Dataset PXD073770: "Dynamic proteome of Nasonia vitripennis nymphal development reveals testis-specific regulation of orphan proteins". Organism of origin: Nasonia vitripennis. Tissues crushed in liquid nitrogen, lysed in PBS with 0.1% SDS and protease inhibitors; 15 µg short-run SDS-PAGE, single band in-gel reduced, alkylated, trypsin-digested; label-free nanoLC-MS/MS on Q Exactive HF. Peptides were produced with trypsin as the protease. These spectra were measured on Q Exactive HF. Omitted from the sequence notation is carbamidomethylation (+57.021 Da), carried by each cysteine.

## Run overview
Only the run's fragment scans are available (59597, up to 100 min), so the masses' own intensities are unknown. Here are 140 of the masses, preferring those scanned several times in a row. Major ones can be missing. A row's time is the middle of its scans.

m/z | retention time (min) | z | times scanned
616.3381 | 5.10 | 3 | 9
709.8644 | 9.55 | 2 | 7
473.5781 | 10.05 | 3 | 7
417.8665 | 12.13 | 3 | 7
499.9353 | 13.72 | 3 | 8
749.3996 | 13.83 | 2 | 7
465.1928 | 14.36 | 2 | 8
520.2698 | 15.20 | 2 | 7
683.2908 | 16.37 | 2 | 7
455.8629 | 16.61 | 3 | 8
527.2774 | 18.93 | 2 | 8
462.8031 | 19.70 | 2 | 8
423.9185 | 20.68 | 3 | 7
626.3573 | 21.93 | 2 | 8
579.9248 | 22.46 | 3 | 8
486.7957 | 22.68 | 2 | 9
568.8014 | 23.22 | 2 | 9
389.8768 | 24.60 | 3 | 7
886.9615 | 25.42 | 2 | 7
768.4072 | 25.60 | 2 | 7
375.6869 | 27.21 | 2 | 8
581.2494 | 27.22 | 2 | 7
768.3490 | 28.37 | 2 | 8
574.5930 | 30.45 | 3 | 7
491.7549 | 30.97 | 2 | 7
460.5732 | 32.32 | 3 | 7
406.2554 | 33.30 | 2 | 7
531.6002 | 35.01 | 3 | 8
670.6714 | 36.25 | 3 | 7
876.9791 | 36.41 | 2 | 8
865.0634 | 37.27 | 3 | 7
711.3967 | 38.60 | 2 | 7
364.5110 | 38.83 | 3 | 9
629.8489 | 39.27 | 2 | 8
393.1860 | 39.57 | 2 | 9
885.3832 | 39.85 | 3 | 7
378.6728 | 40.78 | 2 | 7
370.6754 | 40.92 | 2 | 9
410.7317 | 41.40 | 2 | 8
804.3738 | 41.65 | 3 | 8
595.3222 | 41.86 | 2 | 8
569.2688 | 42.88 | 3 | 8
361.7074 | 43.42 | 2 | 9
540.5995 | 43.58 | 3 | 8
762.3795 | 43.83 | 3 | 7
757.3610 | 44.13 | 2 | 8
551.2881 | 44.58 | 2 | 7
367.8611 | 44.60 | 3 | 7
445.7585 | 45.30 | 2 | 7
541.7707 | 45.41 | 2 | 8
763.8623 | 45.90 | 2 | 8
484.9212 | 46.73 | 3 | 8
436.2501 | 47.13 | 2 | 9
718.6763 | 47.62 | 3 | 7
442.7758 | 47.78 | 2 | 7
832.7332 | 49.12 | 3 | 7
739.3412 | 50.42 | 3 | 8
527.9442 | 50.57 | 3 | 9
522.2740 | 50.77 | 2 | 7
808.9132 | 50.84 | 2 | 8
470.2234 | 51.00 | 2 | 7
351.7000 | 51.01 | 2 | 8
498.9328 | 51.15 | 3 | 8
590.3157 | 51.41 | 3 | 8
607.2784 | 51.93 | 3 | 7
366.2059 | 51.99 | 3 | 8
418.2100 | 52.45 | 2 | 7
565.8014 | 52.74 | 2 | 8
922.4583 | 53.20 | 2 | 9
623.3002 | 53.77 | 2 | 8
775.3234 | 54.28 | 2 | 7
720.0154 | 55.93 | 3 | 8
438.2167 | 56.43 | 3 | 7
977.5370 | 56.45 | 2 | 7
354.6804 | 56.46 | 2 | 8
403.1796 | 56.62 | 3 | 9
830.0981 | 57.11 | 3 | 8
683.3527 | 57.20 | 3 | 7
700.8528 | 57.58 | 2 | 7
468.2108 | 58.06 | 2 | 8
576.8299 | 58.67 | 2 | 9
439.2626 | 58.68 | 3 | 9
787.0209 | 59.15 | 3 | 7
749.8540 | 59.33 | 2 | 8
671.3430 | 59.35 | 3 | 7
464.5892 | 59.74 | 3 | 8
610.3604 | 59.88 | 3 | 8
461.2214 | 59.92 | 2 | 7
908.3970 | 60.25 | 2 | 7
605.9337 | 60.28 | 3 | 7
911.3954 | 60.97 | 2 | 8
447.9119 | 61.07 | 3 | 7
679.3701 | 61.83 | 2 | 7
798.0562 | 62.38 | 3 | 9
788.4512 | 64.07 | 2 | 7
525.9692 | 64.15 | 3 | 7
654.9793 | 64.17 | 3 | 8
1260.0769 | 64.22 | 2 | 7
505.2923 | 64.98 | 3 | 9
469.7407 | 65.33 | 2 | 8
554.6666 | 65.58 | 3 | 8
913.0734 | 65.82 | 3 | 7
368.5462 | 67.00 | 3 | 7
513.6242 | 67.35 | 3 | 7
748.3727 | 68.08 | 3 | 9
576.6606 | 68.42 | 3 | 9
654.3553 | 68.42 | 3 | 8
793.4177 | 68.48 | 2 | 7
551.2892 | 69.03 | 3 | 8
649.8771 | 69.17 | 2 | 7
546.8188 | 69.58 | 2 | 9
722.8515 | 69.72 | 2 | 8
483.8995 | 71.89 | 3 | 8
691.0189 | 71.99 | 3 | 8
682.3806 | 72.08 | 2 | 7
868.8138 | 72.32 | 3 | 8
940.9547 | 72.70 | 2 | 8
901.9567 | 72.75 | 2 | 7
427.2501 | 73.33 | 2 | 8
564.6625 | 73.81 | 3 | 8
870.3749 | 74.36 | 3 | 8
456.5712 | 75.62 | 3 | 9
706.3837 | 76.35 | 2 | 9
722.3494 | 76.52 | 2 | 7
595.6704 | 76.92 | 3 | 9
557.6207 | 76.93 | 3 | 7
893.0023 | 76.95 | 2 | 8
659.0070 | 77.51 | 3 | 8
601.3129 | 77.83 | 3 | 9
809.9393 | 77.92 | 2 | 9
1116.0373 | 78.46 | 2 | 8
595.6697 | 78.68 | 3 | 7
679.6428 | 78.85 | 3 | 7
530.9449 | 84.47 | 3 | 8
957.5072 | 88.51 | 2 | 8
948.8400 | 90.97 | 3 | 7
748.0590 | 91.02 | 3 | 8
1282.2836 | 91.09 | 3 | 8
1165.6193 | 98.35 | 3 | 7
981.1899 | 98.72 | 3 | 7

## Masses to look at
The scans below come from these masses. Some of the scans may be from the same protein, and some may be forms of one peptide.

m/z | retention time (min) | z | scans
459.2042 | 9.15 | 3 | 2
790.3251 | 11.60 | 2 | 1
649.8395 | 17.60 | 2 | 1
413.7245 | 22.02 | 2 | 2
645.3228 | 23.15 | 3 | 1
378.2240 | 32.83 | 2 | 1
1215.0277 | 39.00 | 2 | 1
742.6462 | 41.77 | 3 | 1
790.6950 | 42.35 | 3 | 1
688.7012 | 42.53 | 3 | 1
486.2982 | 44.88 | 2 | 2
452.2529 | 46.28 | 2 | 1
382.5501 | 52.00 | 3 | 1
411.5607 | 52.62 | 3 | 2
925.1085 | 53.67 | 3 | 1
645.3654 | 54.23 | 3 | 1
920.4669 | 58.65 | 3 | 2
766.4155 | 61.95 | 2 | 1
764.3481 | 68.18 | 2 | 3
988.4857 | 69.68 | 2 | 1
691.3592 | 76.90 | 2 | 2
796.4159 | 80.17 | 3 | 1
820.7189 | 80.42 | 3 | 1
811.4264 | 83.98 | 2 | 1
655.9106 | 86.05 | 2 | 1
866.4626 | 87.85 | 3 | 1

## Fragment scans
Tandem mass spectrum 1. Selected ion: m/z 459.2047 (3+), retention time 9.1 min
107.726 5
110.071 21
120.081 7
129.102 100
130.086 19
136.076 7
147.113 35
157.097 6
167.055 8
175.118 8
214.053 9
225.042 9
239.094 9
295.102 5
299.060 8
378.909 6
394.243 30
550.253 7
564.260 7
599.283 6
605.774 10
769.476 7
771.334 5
Identified fragments: 129.102 [y1-H2O+]; 147.113 [y1+]; 130.086 [y1-NH3+]; 564.260 [y10++]; 120.081 [imm(F)]; 599.283 [y5+]; 771.334 [y7+]
Hits: {"TM(ox)NNKGDGTFM(ox)K": "90%"}
Source protein: Fatty acid desaturase domain-containing protein (100114730, A0A7M7T994)

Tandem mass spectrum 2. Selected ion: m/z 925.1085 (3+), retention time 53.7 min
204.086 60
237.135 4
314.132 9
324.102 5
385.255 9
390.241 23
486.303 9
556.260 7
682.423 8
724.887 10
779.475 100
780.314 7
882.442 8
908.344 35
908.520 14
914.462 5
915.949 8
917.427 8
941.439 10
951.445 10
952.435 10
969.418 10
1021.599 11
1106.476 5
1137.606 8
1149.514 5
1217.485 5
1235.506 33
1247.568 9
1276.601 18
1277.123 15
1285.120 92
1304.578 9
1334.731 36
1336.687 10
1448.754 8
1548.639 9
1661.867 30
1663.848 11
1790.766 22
Identified fragments: nothing assigned
Hits: unknown

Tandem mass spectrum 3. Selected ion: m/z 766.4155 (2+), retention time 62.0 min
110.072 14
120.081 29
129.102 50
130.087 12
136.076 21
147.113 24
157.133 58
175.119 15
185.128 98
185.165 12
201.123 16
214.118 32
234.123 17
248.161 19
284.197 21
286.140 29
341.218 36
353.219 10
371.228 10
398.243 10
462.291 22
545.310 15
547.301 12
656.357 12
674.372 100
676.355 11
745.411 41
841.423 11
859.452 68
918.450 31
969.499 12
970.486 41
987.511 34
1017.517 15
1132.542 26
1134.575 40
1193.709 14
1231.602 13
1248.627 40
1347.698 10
Identified fragments: 674.372 [y6+]; 185.128 [b2+]; 859.452 [y8+]; 157.133 [a2+]; 129.102 [y1-H2O+]; 745.411 [y7+]; 970.486 [y9-NH3+]; 1248.627 [y11+]; 1134.575 [y10+]; 987.511 [y9+]; 214.118 [int(VN)]; 120.081 [imm(F)]; 147.113 [y1+]; 462.291 [y4+]; 284.197 [b3+]; 248.161 [y2+]; 545.310 [b5+]; 1231.602 [y11-NH3+]; 656.357 [y6-H2O+]; 130.087 [y1-NH3+]; 969.499 [y9-H2O+]; 841.423 [b8-NH3+]; 1347.698 [y12+]; 398.243 [b4+]
Hits: {"ALVNFQNAPDTLTK": "90%"}
Source protein: Importin N-terminal domain-containing protein (100122978, A0A7M7M790)

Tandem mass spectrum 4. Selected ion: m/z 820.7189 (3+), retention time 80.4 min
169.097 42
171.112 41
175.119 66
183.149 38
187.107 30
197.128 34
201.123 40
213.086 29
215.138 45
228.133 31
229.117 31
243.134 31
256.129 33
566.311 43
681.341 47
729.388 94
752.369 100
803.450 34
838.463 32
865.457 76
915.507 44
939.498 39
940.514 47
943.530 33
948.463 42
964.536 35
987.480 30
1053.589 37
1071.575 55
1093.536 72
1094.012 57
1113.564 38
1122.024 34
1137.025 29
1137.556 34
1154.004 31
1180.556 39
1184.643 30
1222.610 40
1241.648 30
Identified fragments: 752.369 [y6+]; 865.457 [y7+]; 1093.536 [y18++]; 175.119 [y1+]; 681.341 [y5+]; 566.311 [y4+]; 169.097 [b2-H2O+]; 1222.610 [y10+]; 1180.556 [y20++]; 964.536 [y8+]; 256.129 [b3-H2O+]; 987.480 [y16++]; 187.107 [b2+]; 1137.025 [y19++]
Hits: {"VSSPDYTNMNKEEVLADFMLR with an M+1 precursor": "35%", "VSSPDYTN(deam)MNKEEVLADFMLR": "30%", "VSSPDYTNMN(deam)KEEVLADFMLR": "25%"}
Source protein: 6-phosphofructo-2-kinase domain-containing protein (A0A7M7IX84)

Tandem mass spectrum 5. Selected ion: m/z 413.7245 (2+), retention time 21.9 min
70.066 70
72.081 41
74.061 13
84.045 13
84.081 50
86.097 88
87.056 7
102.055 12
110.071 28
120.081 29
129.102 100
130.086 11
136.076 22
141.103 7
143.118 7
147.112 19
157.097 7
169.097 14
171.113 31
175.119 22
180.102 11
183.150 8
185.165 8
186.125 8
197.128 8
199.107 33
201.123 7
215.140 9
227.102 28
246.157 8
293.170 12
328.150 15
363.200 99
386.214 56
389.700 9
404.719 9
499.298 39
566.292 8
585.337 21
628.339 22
Identified fragments: 363.200 [y7++]; 86.097 [imm(L/I)]; 70.066 [imm(P)]; 386.214 [y4+]; 499.298 [y5+]; 199.107 [b2+]; 171.113 [a2+]; 227.102 [int(PE)]; 628.339 [y6+]; 175.119 [y1+]; 328.150 [b3+]; 84.045 [imm(E-H2O)]; 74.061 [a1+]; 102.055 [imm(E)]; 404.719 [precursor-H2O++]
Hits: {"TPEIGGPR": "99%"}
Source protein: Fatty acid desaturase domain-containing protein (100114730, A0A7M7T994)

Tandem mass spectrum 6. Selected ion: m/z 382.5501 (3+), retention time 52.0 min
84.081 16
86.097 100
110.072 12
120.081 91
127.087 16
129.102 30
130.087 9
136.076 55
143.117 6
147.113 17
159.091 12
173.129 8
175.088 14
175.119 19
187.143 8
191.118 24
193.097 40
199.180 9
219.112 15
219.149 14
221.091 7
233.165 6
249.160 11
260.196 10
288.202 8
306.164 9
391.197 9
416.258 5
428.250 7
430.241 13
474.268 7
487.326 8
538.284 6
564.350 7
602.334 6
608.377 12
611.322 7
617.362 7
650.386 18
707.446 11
Identified fragments: 120.081 [imm(F)]; 136.076 [imm(Y)]; 193.097 [a2+]; 129.102 [y1-H2O+]; 147.113 [y1+]; 84.081 [imm(K-NH3)]; 608.377 [y5+]; 707.446 [y6+]; 130.087 [y1-NH3+]; 221.091 [b2+]
Hits: {"GYAFVSFVKK": "90%"}
Source protein: RRM domain-containing protein (A0A7M7T9T2)

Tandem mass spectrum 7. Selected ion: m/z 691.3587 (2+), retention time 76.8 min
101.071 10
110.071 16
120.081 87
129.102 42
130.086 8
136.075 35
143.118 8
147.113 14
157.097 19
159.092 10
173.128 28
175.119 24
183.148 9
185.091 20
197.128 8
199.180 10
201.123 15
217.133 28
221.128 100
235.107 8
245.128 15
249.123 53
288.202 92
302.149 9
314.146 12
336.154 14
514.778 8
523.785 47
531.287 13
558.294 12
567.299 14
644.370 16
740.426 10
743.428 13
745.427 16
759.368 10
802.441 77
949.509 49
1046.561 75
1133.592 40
Identified fragments: 221.128 [a2+]; 288.202 [y2+]; 120.081 [imm(F)]; 802.441 [y7+]; 1046.561 [y9+]; 249.123 [b2+]; 949.509 [y8+]; 523.785 [y9++]; 1133.592 [y10+]; 217.133 [int(PF-CO)]; 175.119 [y1+]; 185.091 [int(SP)]; 157.097 [int(SP-CO)]; 644.370 [y5+]; 245.128 [int(PF)]; 567.299 [y10++]; 336.154 [b3+]; 531.287 [y4+]; 558.294 [y10-H2O++]; 101.071 [imm(Q)]; 302.149 [int(PFG)]; 235.107 [int(FS)]; 514.778 [y9-H2O++]
Hits: {"TFSPFGTIQDIR": "99%"}
Source protein: RRM domain-containing protein (A0A7M7T9T2)

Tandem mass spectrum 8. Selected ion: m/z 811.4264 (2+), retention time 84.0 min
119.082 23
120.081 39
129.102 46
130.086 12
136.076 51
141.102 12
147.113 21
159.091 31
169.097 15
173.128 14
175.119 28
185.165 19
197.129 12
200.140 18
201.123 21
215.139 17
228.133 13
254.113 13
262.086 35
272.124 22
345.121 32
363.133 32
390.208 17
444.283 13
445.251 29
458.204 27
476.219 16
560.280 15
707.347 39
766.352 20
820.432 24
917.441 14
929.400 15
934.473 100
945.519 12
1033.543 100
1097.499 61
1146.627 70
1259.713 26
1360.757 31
Identified fragments: 1033.543 [y9+]; 934.473 [y8+]; 1146.627 [y10+]; 707.347 [y6+]; 120.081 [imm(F)]; 262.086 [b2+]; 363.133 [b3+]; 345.121 [b3-H2O+]; 1360.757 [y12+]; 445.251 [y4+]; 175.119 [y1+]; 458.204 [b4-H2O+]; 1259.713 [y11+]; 820.432 [y7+]; 200.140 [int(NL-CO)]; 215.139 [int(TL)]; 476.219 [b4+]; 560.280 [y5+]; 917.441 [y8-NH3+]; 228.133 [int(NL)]; 197.129 [int(TL-H2O)]
Hits: {"TCTLLVNLFDQAAR": "90%"}
Source protein: Importin N-terminal domain-containing protein (100122978, A0A7M7M790)

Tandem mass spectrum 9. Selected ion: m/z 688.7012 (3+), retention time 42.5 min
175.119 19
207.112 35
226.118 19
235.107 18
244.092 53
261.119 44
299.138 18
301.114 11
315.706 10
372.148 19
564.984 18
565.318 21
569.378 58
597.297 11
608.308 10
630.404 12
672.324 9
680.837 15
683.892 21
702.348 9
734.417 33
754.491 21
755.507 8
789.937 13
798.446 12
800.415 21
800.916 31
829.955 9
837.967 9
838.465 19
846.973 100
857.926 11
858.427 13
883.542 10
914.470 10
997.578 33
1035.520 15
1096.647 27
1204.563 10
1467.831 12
Identified fragments: 846.973 [y16++]; 569.378 [y5+]; 244.092 [b3+]; 734.417 [y14++]; 997.578 [y9+]; 1096.647 [y10+]; 754.491 [y7+]; 683.892 [y13++]; 226.118 [int(QP)]; 175.119 [y1+]; 372.148 [b4+]; 838.465 [y16-NH3++]; 789.937 [y15-NH3++]; 1467.831 [y14+]; 798.446 [y15++]; 597.297 [int(PQTGNV)]; 301.114 [int(GDQ)]; 883.542 [y8+]; 837.967 [y16-H2O++]
Hits: {"AGDQPQTGNVVNEGKPLLAR": "99%"}
Source protein: mRNA-decapping enzyme C-terminal domain-containing protein (100116777, A0A7M7QXZ6)

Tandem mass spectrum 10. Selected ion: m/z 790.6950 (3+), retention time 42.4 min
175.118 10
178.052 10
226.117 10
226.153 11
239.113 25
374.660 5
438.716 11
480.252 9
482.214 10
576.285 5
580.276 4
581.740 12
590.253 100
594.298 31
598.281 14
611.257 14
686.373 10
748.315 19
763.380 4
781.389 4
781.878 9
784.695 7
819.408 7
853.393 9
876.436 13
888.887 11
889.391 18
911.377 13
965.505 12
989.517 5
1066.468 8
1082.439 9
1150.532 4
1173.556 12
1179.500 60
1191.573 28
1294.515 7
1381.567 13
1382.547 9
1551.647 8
Identified fragments: 590.253 [y9++]; 1179.500 [y9+]; 594.298 [b5+]; 1191.573 [b11+]; 239.113 [b2+]; 748.315 [y5+]; 889.391 [y15++ isotope]; 611.257 [y4+]; 598.281 [int(PQGLSD)]; 1381.567 [y11+]; 876.436 [b8+]; 911.377 [y6+]; 1173.556 [b11-H2O+]; 581.740 [y9-NH3++]; 438.716 [b8++]; 888.887 [y15++]; 175.118 [y1+]; 482.214 [y3+]; 226.117 [int(PQ)]; 480.252 [b4+]; 1082.439 [y8+]; 1551.647 [y13+]; 1066.468 [y18++]; 819.408 [b7+]; 784.695 [precursor-H2O+++]; 1294.515 [y10+]; 576.285 [b5-H2O+]; 374.660 [y5++]; 989.517 [b9+]
Hits: {"HTLQNPQGLSDPGNYHEFCR": "99%"}
Source protein: Importin N-terminal domain-containing protein (100122978, A0A7M7M790)

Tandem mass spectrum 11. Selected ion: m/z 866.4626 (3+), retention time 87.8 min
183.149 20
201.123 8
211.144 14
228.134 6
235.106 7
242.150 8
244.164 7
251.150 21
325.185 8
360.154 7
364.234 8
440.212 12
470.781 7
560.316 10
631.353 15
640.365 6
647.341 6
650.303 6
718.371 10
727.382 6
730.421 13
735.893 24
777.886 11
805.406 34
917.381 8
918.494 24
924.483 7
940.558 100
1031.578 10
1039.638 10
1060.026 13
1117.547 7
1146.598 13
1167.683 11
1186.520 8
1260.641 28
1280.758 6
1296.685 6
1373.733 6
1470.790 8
Identified fragments: 940.558 [y9+]; 631.353 [y6+]; 730.421 [y7+]; 1167.683 [y11+]; 560.316 [y5+]; 325.185 [int(QVP)]; 1186.520 [b11-H2O+]; 917.381 [b8+]; 470.781 [y9++]; 1280.758 [y12+]; 228.134 [int(VAG)]
Hits: {"TSIQDQDELSSLLQVPLVAGTINR": "90%"}
Source protein: Eukaryotic translation initiation factor 6 (100115084, A0A7M6UW44)
Probably mixed in: DFPINDLLSATELER, 2+, precursor 866.94. Ions: 360.154 [b3+]; 647.341 [y5+]; 718.371 [y6+]; 805.406 [y7+]; 918.494 [y8+]; 1031.578 [y9+]; 1146.598 [y10+]; 1260.641 [y11+]; 1373.733 [y12+]

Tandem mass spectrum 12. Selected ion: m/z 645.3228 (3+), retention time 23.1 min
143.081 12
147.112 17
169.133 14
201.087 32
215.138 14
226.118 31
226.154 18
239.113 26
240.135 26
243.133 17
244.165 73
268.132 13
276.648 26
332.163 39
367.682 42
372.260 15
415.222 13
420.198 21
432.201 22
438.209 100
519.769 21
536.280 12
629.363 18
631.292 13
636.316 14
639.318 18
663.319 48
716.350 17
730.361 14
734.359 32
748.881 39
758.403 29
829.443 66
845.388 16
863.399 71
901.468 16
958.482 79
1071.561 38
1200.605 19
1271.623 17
Identified fragments: 438.209 [b5+]; 958.482 [y8+]; 244.165 [y2+]; 863.399 [b9+]; 829.443 [y7+]; 663.319 [b7+]; 367.682 [b8++]; 332.163 [b7++]; 748.881 [y13++]; 1071.561 [y9+]; 201.087 [int(AE)]; 734.359 [b8+]; 226.118 [int(PQ)]; 758.403 [y6+]; 240.135 [int(AAP)]; 239.113 [b2+]; 432.201 [b9++]; 420.198 [b5-H2O+]; 1200.605 [y10+]; 226.154 [y2-H2O+]; 629.363 [y5+]; 639.318 [precursor-H2O+++]; 243.133 [int(EL)]; 716.350 [b8-H2O+]; 147.112 [y1+]; 845.388 [b9-H2O+]; 372.260 [y3+]; 215.138 [int(EL-CO)]; 268.132 [b6++]; 415.222 [y7++]; 536.280 [y9++]; 143.081 [int(AA)]
Hits: {"HTGAAPQAELEAEEQKPK": "99%"}
Source protein: Carboxylesterase type B domain-containing protein (100121165, A0A7M7G691)

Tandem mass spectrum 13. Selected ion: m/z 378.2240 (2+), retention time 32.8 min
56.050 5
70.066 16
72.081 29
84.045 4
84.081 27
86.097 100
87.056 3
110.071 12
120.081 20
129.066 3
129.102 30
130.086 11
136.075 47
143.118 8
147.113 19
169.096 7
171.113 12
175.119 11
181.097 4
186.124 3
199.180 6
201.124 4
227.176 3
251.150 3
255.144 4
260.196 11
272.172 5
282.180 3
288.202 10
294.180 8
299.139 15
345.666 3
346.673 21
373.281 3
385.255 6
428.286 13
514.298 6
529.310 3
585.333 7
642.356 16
Identified fragments: 86.097 [imm(L/I)]; 70.066 [imm(P)]; 642.356 [y6+]; 171.113 [b2+]; 175.119 [y1+]; 143.118 [a2+]; 585.333 [y5+]; 385.255 [y3+]; 514.298 [y4+]; 272.172 [y2+]; 255.144 [y2-NH3+]; 84.045 [imm(E-H2O)]
Hits: {"LGAELPR": "99%"}
Source protein: Contactin (A0A7M7Q6K3)

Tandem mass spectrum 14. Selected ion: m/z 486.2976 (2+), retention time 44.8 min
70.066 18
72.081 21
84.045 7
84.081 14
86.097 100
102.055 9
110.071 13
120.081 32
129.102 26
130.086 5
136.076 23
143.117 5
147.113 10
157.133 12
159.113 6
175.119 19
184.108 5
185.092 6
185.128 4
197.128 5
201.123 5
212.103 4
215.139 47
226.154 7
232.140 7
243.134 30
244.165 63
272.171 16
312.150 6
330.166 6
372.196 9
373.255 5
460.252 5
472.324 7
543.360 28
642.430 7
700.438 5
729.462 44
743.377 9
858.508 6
Identified fragments: 86.097 [imm(L/I)]; 215.139 [a2+]; 729.462 [y7+]; 243.134 [b2+]; 543.360 [y5+]; 72.081 [imm(V)]; 175.119 [y1+]; 102.055 [imm(E)]; 472.324 [y4+]; 642.430 [y6+]; 84.045 [imm(E-H2O)]; 330.166 [b3+]; 858.508 [y8+]; 373.255 [y3+]
Hits: {"LESVAVVVR": "99%"}
Source protein: Importin N-terminal domain-containing protein (100122978, A0A7M7M790)

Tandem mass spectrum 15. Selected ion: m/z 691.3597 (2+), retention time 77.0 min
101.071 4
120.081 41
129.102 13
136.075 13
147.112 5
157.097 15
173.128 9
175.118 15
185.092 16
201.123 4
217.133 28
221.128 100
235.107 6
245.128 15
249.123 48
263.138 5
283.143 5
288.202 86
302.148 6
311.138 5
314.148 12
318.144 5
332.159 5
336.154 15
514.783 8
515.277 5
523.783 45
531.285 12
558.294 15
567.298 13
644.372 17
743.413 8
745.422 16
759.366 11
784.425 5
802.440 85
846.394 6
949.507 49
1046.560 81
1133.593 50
The same precursor as scan 7 and at about the same time. Shared peaks include scan 7's y4+, y5+, y7+, y8+, y9+, y9++, y10+ and y10++.
Identified fragments: 221.128 [a2+]; 288.202 [y2+]; 802.440 [y7+]; 1046.560 [y9+]; 1133.593 [y10+]; 949.507 [y8+]; 249.123 [b2+]; 523.783 [y9++]; 120.081 [imm(F)]; 217.133 [int(PF-CO)]; 644.372 [y5+]; 745.422 [y6+]; 185.092 [int(SP)]; 336.154 [b3+]; 157.097 [int(SP-CO)]; 558.294 [y10-H2O++]; 175.118 [y1+]; 245.128 [int(PF)]; 567.298 [y10++]; 531.285 [y4+]; 314.148 [int(FSP-H2O)]; 514.783 [y9-H2O++]; 302.148 [int(PFG)]; 235.107 [int(FS)]; 318.144 [b3-H2O+]; 332.159 [int(FSP)]; 784.425 [y7-H2O+]; 101.071 [imm(Q)]
Hits: {"TFSPFGTIQDIR": "99%"}
Source protein: RRM domain-containing protein (A0A7M7T9T2)

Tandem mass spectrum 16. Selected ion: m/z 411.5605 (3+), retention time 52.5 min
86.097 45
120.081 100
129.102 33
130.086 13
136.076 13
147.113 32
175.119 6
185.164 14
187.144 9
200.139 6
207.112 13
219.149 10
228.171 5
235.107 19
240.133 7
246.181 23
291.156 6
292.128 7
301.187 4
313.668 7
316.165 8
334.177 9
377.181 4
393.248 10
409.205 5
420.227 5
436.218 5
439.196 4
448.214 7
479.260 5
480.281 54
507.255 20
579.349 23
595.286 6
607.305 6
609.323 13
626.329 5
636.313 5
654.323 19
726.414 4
Identified fragments: 120.081 [imm(F)]; 480.281 [y4+]; 129.102 [y1-H2O+]; 147.113 [y1+]; 579.349 [y5+]; 246.181 [y2+]; 507.255 [b5+]; 654.323 [b6+]; 235.107 [int(YA)]; 207.112 [int(YA-CO)]; 130.086 [y1-NH3+]; 136.076 [imm(Y)]; 393.248 [y3+]; 334.177 [int(FVS)]; 316.165 [int(FVS-H2O)]; 292.128 [int(GYA)]; 626.329 [a6+]; 436.218 [b4+]; 636.313 [b6-H2O+]; 479.260 [a5+]; 228.171 [y2-H2O+]; 726.414 [y6+]; 439.196 [int(GYAF)]
Hits: {"SKGYAFVSFVK": "99%"}
Source protein: RRM domain-containing protein (A0A7M7T9T2)

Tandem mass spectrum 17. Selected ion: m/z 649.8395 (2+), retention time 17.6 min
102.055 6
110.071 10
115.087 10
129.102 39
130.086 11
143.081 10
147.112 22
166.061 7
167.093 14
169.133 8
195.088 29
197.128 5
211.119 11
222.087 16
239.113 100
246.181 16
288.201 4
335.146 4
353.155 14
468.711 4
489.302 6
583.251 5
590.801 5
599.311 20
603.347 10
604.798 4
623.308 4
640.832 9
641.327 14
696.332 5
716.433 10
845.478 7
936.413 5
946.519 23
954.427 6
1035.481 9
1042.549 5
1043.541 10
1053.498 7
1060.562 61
Identified fragments: 239.113 [b2+]; 1060.562 [y10+]; 129.102 [y1-H2O+]; 946.519 [y9+]; 147.112 [y1+]; 599.311 [y11++]; 246.181 [y2+]; 641.327 [precursor-NH3++]; 353.155 [b3+]; 130.086 [y1-NH3+]; 211.119 [a2+]; 110.071 [imm(H)]; 1043.541 [y10-NH3+]; 603.347 [y6+]; 716.433 [y7+]; 1035.481 [b10-H2O+]; 640.832 [precursor-H2O++]; 845.478 [y8+]; 1053.498 [b10+]; 954.427 [b9+]; 489.302 [y5+]; 102.055 [imm(E)]; 696.332 [b6+]; 936.413 [b9-H2O+]; 590.801 [y11-NH3++]; 583.251 [b5+]; 1042.549 [y10-H2O+]; 335.146 [b3-H2O+]; 468.711 [b9-H2O++]
Hits: {"THNTEINGSVVK": "99%"}
Source protein: RRM domain-containing protein (A0A7M7T9T2)

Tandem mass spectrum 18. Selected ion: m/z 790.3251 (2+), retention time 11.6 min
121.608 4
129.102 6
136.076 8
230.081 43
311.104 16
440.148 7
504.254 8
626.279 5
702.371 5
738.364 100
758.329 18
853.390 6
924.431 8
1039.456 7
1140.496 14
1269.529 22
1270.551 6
Identified fragments: 738.364 [y6+]; 1269.529 [y11+]; 758.329 [precursor-CH4SO++]; 311.104 [b2+]; 1140.496 [y10+]; 504.254 [y4+]; 924.431 [y8+]; 136.076 [imm(Y)]; 440.148 [b3+]; 1039.456 [y9+]; 853.390 [y7+]; 626.279 [y11-H2O++]
Hits: {"YM(ox)ETDADPHNSQR": "99%"}
Source protein: Fatty acid desaturase domain-containing protein (100114730, A0A7M7T994)

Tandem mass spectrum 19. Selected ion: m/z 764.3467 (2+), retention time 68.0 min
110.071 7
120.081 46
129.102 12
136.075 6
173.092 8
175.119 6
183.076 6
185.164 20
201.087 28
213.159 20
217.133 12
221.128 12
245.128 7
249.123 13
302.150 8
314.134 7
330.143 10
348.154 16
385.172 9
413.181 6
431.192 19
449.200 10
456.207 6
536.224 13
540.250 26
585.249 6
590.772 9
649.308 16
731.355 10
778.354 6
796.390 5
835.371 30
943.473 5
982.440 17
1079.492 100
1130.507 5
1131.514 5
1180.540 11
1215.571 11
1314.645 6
Identified fragments: 120.081 [imm(F)]; 835.371 [y7+]; 201.087 [b2+]; 540.250 [y9++]; 431.192 [b4-H2O+]; 982.440 [y8+]; 348.154 [b3+]; 649.308 [y5+]; 536.224 [y4+]; 249.123 [int(FT)]; 217.133 [int(PF-CO)]; 221.128 [int(FT-CO)]; 1180.540 [y10+]; 449.200 [b4+]; 330.143 [b3-H2O+]; 590.772 [y10++]; 173.092 [a2+]; 302.150 [int(PFG)]; 245.128 [int(PF)]; 183.076 [b2-H2O+]; 778.354 [y6+]; 175.119 [y1+]
Hits: {"EAFTPFGEISNCR": "99%"}
Source protein: RRM domain-containing protein (A0A7M7T9T2)

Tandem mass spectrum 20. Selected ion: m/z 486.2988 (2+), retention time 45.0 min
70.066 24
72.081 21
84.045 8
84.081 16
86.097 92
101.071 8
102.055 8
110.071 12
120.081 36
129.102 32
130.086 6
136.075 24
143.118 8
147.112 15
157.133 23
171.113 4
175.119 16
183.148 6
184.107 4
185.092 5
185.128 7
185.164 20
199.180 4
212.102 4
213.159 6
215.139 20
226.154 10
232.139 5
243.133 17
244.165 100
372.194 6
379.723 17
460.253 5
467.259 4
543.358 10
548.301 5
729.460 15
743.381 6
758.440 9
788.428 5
The same precursor as scan 14 and at about the same time. Recurring here: scan 14's b2+, y1+, y5+ and y7+.
Identified fragments: 86.097 [imm(L/I)]; 72.081 [imm(V)]; 215.139 [a2+]; 243.133 [b2+]; 175.119 [y1+]; 729.460 [y7+]; 543.358 [y5+]; 84.045 [imm(E-H2O)]; 102.055 [imm(E)]
Hits: {"LESVAVVVR": "90%"}
Source protein: Importin N-terminal domain-containing protein (100122978, A0A7M7M790)

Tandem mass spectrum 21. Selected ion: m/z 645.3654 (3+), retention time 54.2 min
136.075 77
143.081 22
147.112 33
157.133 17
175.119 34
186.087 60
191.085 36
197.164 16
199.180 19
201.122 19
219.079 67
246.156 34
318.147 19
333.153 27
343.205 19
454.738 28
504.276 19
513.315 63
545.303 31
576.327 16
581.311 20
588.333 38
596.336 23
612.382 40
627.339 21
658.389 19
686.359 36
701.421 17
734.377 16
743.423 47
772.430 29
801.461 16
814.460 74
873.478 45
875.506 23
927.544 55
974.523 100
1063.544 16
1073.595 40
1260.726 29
Identified fragments: 814.460 [y8+]; 513.315 [y5+]; 186.087 [b2+]; 927.544 [y9+]; 743.423 [y7+]; 612.382 [y6+]; 246.156 [y2+]; 175.119 [y1+]; 1260.726 [y12+]; 454.738 [b8++]; 333.153 [b3+]; 596.336 [b11++]; 343.205 [y3+]; 504.276 [b9++]; 801.461 [y15++]
Hits: {"ANFVNKPHVIAMVGLPAR": "99%"}
Source protein: 6-phosphofructo-2-kinase domain-containing protein (A0A7M7IX84)

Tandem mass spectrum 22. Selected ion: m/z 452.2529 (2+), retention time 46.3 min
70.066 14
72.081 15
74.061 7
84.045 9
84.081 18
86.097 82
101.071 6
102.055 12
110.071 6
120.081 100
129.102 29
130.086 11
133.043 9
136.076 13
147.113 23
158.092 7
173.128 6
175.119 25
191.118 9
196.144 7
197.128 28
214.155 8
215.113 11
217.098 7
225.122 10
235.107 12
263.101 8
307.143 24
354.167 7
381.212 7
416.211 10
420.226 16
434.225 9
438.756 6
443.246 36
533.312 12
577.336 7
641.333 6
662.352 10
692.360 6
Identified fragments: 86.097 [imm(L/I)]; 443.246 [precursor-H2O++]; 129.102 [y1-H2O+]; 307.143 [y2+]; 147.113 [y1+]; 84.081 [imm(K-NH3)]; 420.226 [y3+]; 102.055 [imm(E)]; 533.312 [y4+]; 130.086 [y1-NH3+]; 662.352 [y5+]; 225.122 [b2-NH3+]; 133.043 [imm(C(cam))]; 84.045 [imm(E-H2O)]; 214.155 [a2+]; 354.167 [b3-NH3+]; 101.071 [a1+]
Hits: {"QLELLCK": "99%"}
Source protein: Importin N-terminal domain-containing protein (100122978, A0A7M7M790)

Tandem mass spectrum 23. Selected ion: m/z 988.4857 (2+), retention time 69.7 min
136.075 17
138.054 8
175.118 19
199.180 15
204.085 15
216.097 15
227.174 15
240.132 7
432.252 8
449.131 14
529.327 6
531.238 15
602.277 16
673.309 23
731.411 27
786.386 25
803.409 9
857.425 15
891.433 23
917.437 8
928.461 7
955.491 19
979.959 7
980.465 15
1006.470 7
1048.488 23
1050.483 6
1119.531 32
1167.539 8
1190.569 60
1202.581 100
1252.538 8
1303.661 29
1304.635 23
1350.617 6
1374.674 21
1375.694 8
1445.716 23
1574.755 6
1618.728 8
Identified fragments: 1190.569 [y11+]; 1119.531 [y10+]; 1303.661 [y12+]; 786.386 [b8+]; 1445.716 [y14+]; 673.309 [b7+]; 1048.488 [y9+]; 1374.674 [y13+]; 175.118 [y1+]; 602.277 [b6+]; 857.425 [b9+]; 531.238 [b5+]; 980.465 [precursor-NH3++ isotope]; 803.409 [y7+]; 917.437 [y8+]; 432.252 [y4+]; 979.959 [precursor-NH3++]; 928.461 [b10+]; 1574.755 [y15+]
Hits: {"KSDAEAAIAAMNGQWLGSR": "99%"}
Source protein: RRM domain-containing protein (A0A7M7T9T2)

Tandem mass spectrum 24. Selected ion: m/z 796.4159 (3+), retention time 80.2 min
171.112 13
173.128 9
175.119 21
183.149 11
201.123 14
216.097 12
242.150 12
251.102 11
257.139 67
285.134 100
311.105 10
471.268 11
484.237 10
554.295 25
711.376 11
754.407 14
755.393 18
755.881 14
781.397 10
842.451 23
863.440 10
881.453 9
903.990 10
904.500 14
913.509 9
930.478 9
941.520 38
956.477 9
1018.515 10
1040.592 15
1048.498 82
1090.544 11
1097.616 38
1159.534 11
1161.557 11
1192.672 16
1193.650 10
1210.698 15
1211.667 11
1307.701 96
Identified fragments: 1048.498 [y8+]; 941.520 [b8+]; 1097.616 [b10+]; 554.295 [y4-H2O+]; 842.451 [b7+]; 1192.672 [b11-H2O+]; 1040.592 [b9+]; 1210.698 [b11+]; 471.268 [b8++]; 1159.534 [y9-NH3+]; 1193.650 [b11-NH3+]
Hits: {"TTRPWSLVVGLQPDTYYYVK with an M+1 precursor": "50%", "TTRPWSLVVGLQ(deam)PDTYYYVK": "35%"}
Source protein: Contactin (A0A7M7Q6K3)

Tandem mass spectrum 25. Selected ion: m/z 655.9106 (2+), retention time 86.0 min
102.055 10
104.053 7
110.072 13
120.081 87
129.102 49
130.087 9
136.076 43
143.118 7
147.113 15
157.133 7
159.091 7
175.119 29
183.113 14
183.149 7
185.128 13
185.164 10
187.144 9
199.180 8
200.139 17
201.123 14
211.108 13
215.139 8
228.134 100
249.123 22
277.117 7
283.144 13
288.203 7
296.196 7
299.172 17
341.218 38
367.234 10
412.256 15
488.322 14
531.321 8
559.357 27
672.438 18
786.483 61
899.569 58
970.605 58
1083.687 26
Identified fragments: 228.134 [b2+]; 786.483 [y7+]; 970.605 [y9+]; 899.569 [y8+]; 341.218 [b3+]; 175.119 [y1+]; 559.357 [y5+]; 1083.687 [y10+]; 672.438 [y6+]; 200.139 [a2+]; 299.172 [int(NLA)]; 412.256 [b4+]; 183.113 [int(SL-H2O)]; 201.123 [int(SL)]; 488.322 [y4+]; 185.128 [int(LA)]; 211.108 [b2-NH3+]; 288.203 [y2+]; 157.133 [int(LA-CO)]
Hits: {"LNLALNLASLIR": "99%"}
Source protein: Rab GTPase-activating protein 1 (A0A7M7M1L7)

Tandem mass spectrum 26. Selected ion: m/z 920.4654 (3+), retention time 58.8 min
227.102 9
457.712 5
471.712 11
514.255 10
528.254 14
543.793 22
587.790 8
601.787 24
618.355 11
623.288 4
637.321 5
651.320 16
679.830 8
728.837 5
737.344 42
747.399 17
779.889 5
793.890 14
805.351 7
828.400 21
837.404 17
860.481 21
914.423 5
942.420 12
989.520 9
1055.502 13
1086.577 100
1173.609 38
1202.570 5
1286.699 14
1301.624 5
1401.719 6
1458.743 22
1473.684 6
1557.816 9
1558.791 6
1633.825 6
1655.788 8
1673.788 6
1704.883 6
Identified fragments: 1086.577 [y9+]; 737.344 [b13++]; 1173.609 [y10+]; 601.787 [b10++]; 543.793 [y9++]; 1458.743 [y13+]; 860.481 [y7+]; 828.400 [b15-H2O++]; 747.399 [y6+]; 837.404 [b15++]; 651.320 [b11++]; 1286.699 [y11+]; 793.890 [b14++]; 528.254 [b9++]; 1055.502 [b9+]; 942.420 [b8+]; 471.712 [b8++]; 618.355 [y5+]; 989.520 [y8+]; 227.102 [int(PE)]; 1557.816 [y14+]; 1655.788 [b15-H2O+]; 679.830 [b12++]; 805.351 [b7+]; 1673.788 [b15+]; 1704.883 [y15+]; 1473.684 [b13+]; 1401.719 [y12+]; 1202.570 [b10+]; 914.423 [a8+]; 728.837 [b13-NH3++]
Hits: {"LDTSNHHHIFVGDLSPEIETQTLR": "99%"}
Source protein: RRM domain-containing protein (A0A7M7T9T2)

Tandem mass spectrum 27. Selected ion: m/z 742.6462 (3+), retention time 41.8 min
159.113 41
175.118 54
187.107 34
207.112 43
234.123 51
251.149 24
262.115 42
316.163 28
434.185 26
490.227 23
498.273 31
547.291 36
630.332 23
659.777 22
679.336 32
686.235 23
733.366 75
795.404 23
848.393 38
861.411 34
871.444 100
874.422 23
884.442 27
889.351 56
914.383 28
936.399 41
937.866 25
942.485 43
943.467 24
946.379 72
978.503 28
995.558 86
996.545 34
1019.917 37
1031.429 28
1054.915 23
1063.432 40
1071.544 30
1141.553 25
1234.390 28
Identified fragments: 733.366 [y6+]; 946.379 [y16++]; 889.351 [y15++]; 175.118 [y1+]; 159.113 [a2+]; 1063.432 [y18++]; 848.393 [y7+]; 1019.917 [y17++]; 187.107 [b2+]; 914.383 [y16-CH4SO++]; 1031.429 [y18-CH4SO++]; 316.163 [b3-H2O+]; 937.866 [y16-NH3++]; 1054.915 [y18-NH3++]; 659.777 [y11++]
Hits: {"VSFNSNEEHDAM(ox)DGELVCR with an M+1 precursor": "90%"}
Source protein: Importin N-terminal domain-containing protein (100122978, A0A7M7M790)

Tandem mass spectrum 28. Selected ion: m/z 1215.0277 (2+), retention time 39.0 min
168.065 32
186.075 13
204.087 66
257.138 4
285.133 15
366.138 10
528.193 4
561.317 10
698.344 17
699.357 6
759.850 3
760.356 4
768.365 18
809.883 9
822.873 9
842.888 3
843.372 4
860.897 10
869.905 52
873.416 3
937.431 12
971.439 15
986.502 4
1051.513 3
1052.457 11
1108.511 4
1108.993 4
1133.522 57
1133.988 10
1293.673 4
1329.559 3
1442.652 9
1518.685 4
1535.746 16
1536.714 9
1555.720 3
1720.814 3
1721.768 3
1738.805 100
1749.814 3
Identified fragments: nothing assigned
Hits: none found

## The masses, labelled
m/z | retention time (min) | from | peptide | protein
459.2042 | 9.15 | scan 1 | TM(ox)NNKGDGTFM(ox)K | Fatty acid desaturase domain-containing protein (A0A7M7T994)
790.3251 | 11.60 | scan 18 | YM(ox)ETDADPHNSQR | Fatty acid desaturase domain-containing protein (A0A7M7T994)
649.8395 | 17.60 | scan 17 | THNTEINGSVVK | RRM domain-containing protein (A0A7M7T9T2)
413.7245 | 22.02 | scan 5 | TPEIGGPR | Fatty acid desaturase domain-containing protein (A0A7M7T994)
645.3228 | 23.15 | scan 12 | HTGAAPQAELEAEEQKPK | Carboxylesterase type B domain-containing protein (A0A7M7G691)
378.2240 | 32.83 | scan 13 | LGAELPR | Contactin (A0A7M7Q6K3)
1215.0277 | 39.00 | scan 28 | unassigned | -
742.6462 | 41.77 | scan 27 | VSFNSNEEHDAM(ox)DGELVCR with an M+1 precursor | Importin N-terminal domain-containing protein (A0A7M7M790)
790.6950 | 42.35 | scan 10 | HTLQNPQGLSDPGNYHEFCR | Importin N-terminal domain-containing protein (A0A7M7M790)
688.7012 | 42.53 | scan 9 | AGDQPQTGNVVNEGKPLLAR | mRNA-decapping enzyme C-terminal domain-containing protein (A0A7M7QXZ6)
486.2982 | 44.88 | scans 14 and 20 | LESVAVVVR | Importin N-terminal domain-containing protein (A0A7M7M790)
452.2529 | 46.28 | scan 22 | QLELLCK | Importin N-terminal domain-containing protein (A0A7M7M790)
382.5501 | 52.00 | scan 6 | GYAFVSFVKK | RRM domain-containing protein (A0A7M7T9T2)
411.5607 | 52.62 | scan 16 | SKGYAFVSFVK | RRM domain-containing protein (A0A7M7T9T2)
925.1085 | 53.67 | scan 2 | unassigned | -
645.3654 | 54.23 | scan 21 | ANFVNKPHVIAMVGLPAR | 6-phosphofructo-2-kinase domain-containing protein (A0A7M7IX84)
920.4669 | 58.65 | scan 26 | LDTSNHHHIFVGDLSPEIETQTLR | RRM domain-containing protein (A0A7M7T9T2)
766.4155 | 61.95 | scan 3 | ALVNFQNAPDTLTK | Importin N-terminal domain-containing protein (A0A7M7M790)
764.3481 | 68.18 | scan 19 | EAFTPFGEISNCR | RRM domain-containing protein (A0A7M7T9T2)
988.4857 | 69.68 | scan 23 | KSDAEAAIAAMNGQWLGSR | RRM domain-containing protein (A0A7M7T9T2)
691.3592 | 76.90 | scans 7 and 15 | TFSPFGTIQDIR | RRM domain-containing protein (A0A7M7T9T2)
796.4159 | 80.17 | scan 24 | TTRPWSLVVGLQPDTYYYVK with an M+1 precursor (uncertain) | Contactin (A0A7M7Q6K3)
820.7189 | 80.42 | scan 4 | VSSPDYTNMNKEEVLADFMLR with an M+1 precursor (uncertain) | 6-phosphofructo-2-kinase domain-containing protein (A0A7M7IX84)
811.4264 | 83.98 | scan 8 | TCTLLVNLFDQAAR | Importin N-terminal domain-containing protein (A0A7M7M790)
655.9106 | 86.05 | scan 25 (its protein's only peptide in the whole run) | LNLALNLASLIR | Rab GTPase-activating protein 1 (A0A7M7M1L7) (rests on one peptide)
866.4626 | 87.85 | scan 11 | TSIQDQDELSSLLQVPLVAGTINR | Eukaryotic translation initiation factor 6 (A0A7M6UW44)

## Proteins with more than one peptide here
- Scans 1, 5 and 18: 3 peptides of Fatty acid desaturase domain-containing protein (100114730, A0A7M7T994). These scans cover residues 143-155, 288-295 and 326-337 of its 341 residues.
- Scans 3, 8, 10, 14, 20, 22 and 27: 6 peptides of Importin N-terminal domain-containing protein (100122978, A0A7M7M790). These scans cover residues 9-15, 32-45, 317-336, 422-430, 461-474 and 514-532 of its 1108 residues.
- Scans 4 and 21: 2 peptides of 6-phosphofructo-2-kinase domain-containing protein (A0A7M7IX84). These scans cover residues 33-50 and 175-195 of its 487 residues.
- Scans 6, 7, 15, 16, 17, 19, 23 and 26: 7 peptides of RRM domain-containing protein (A0A7M7T9T2). These scans cover residues 92-128, 138-167, 227-238 and 263-274 of its 395 residues.
- Scans 13 and 24: 2 peptides of Contactin (A0A7M7Q6K3). These scans cover residues 438-444 and 1049-1068 of its 1223 residues.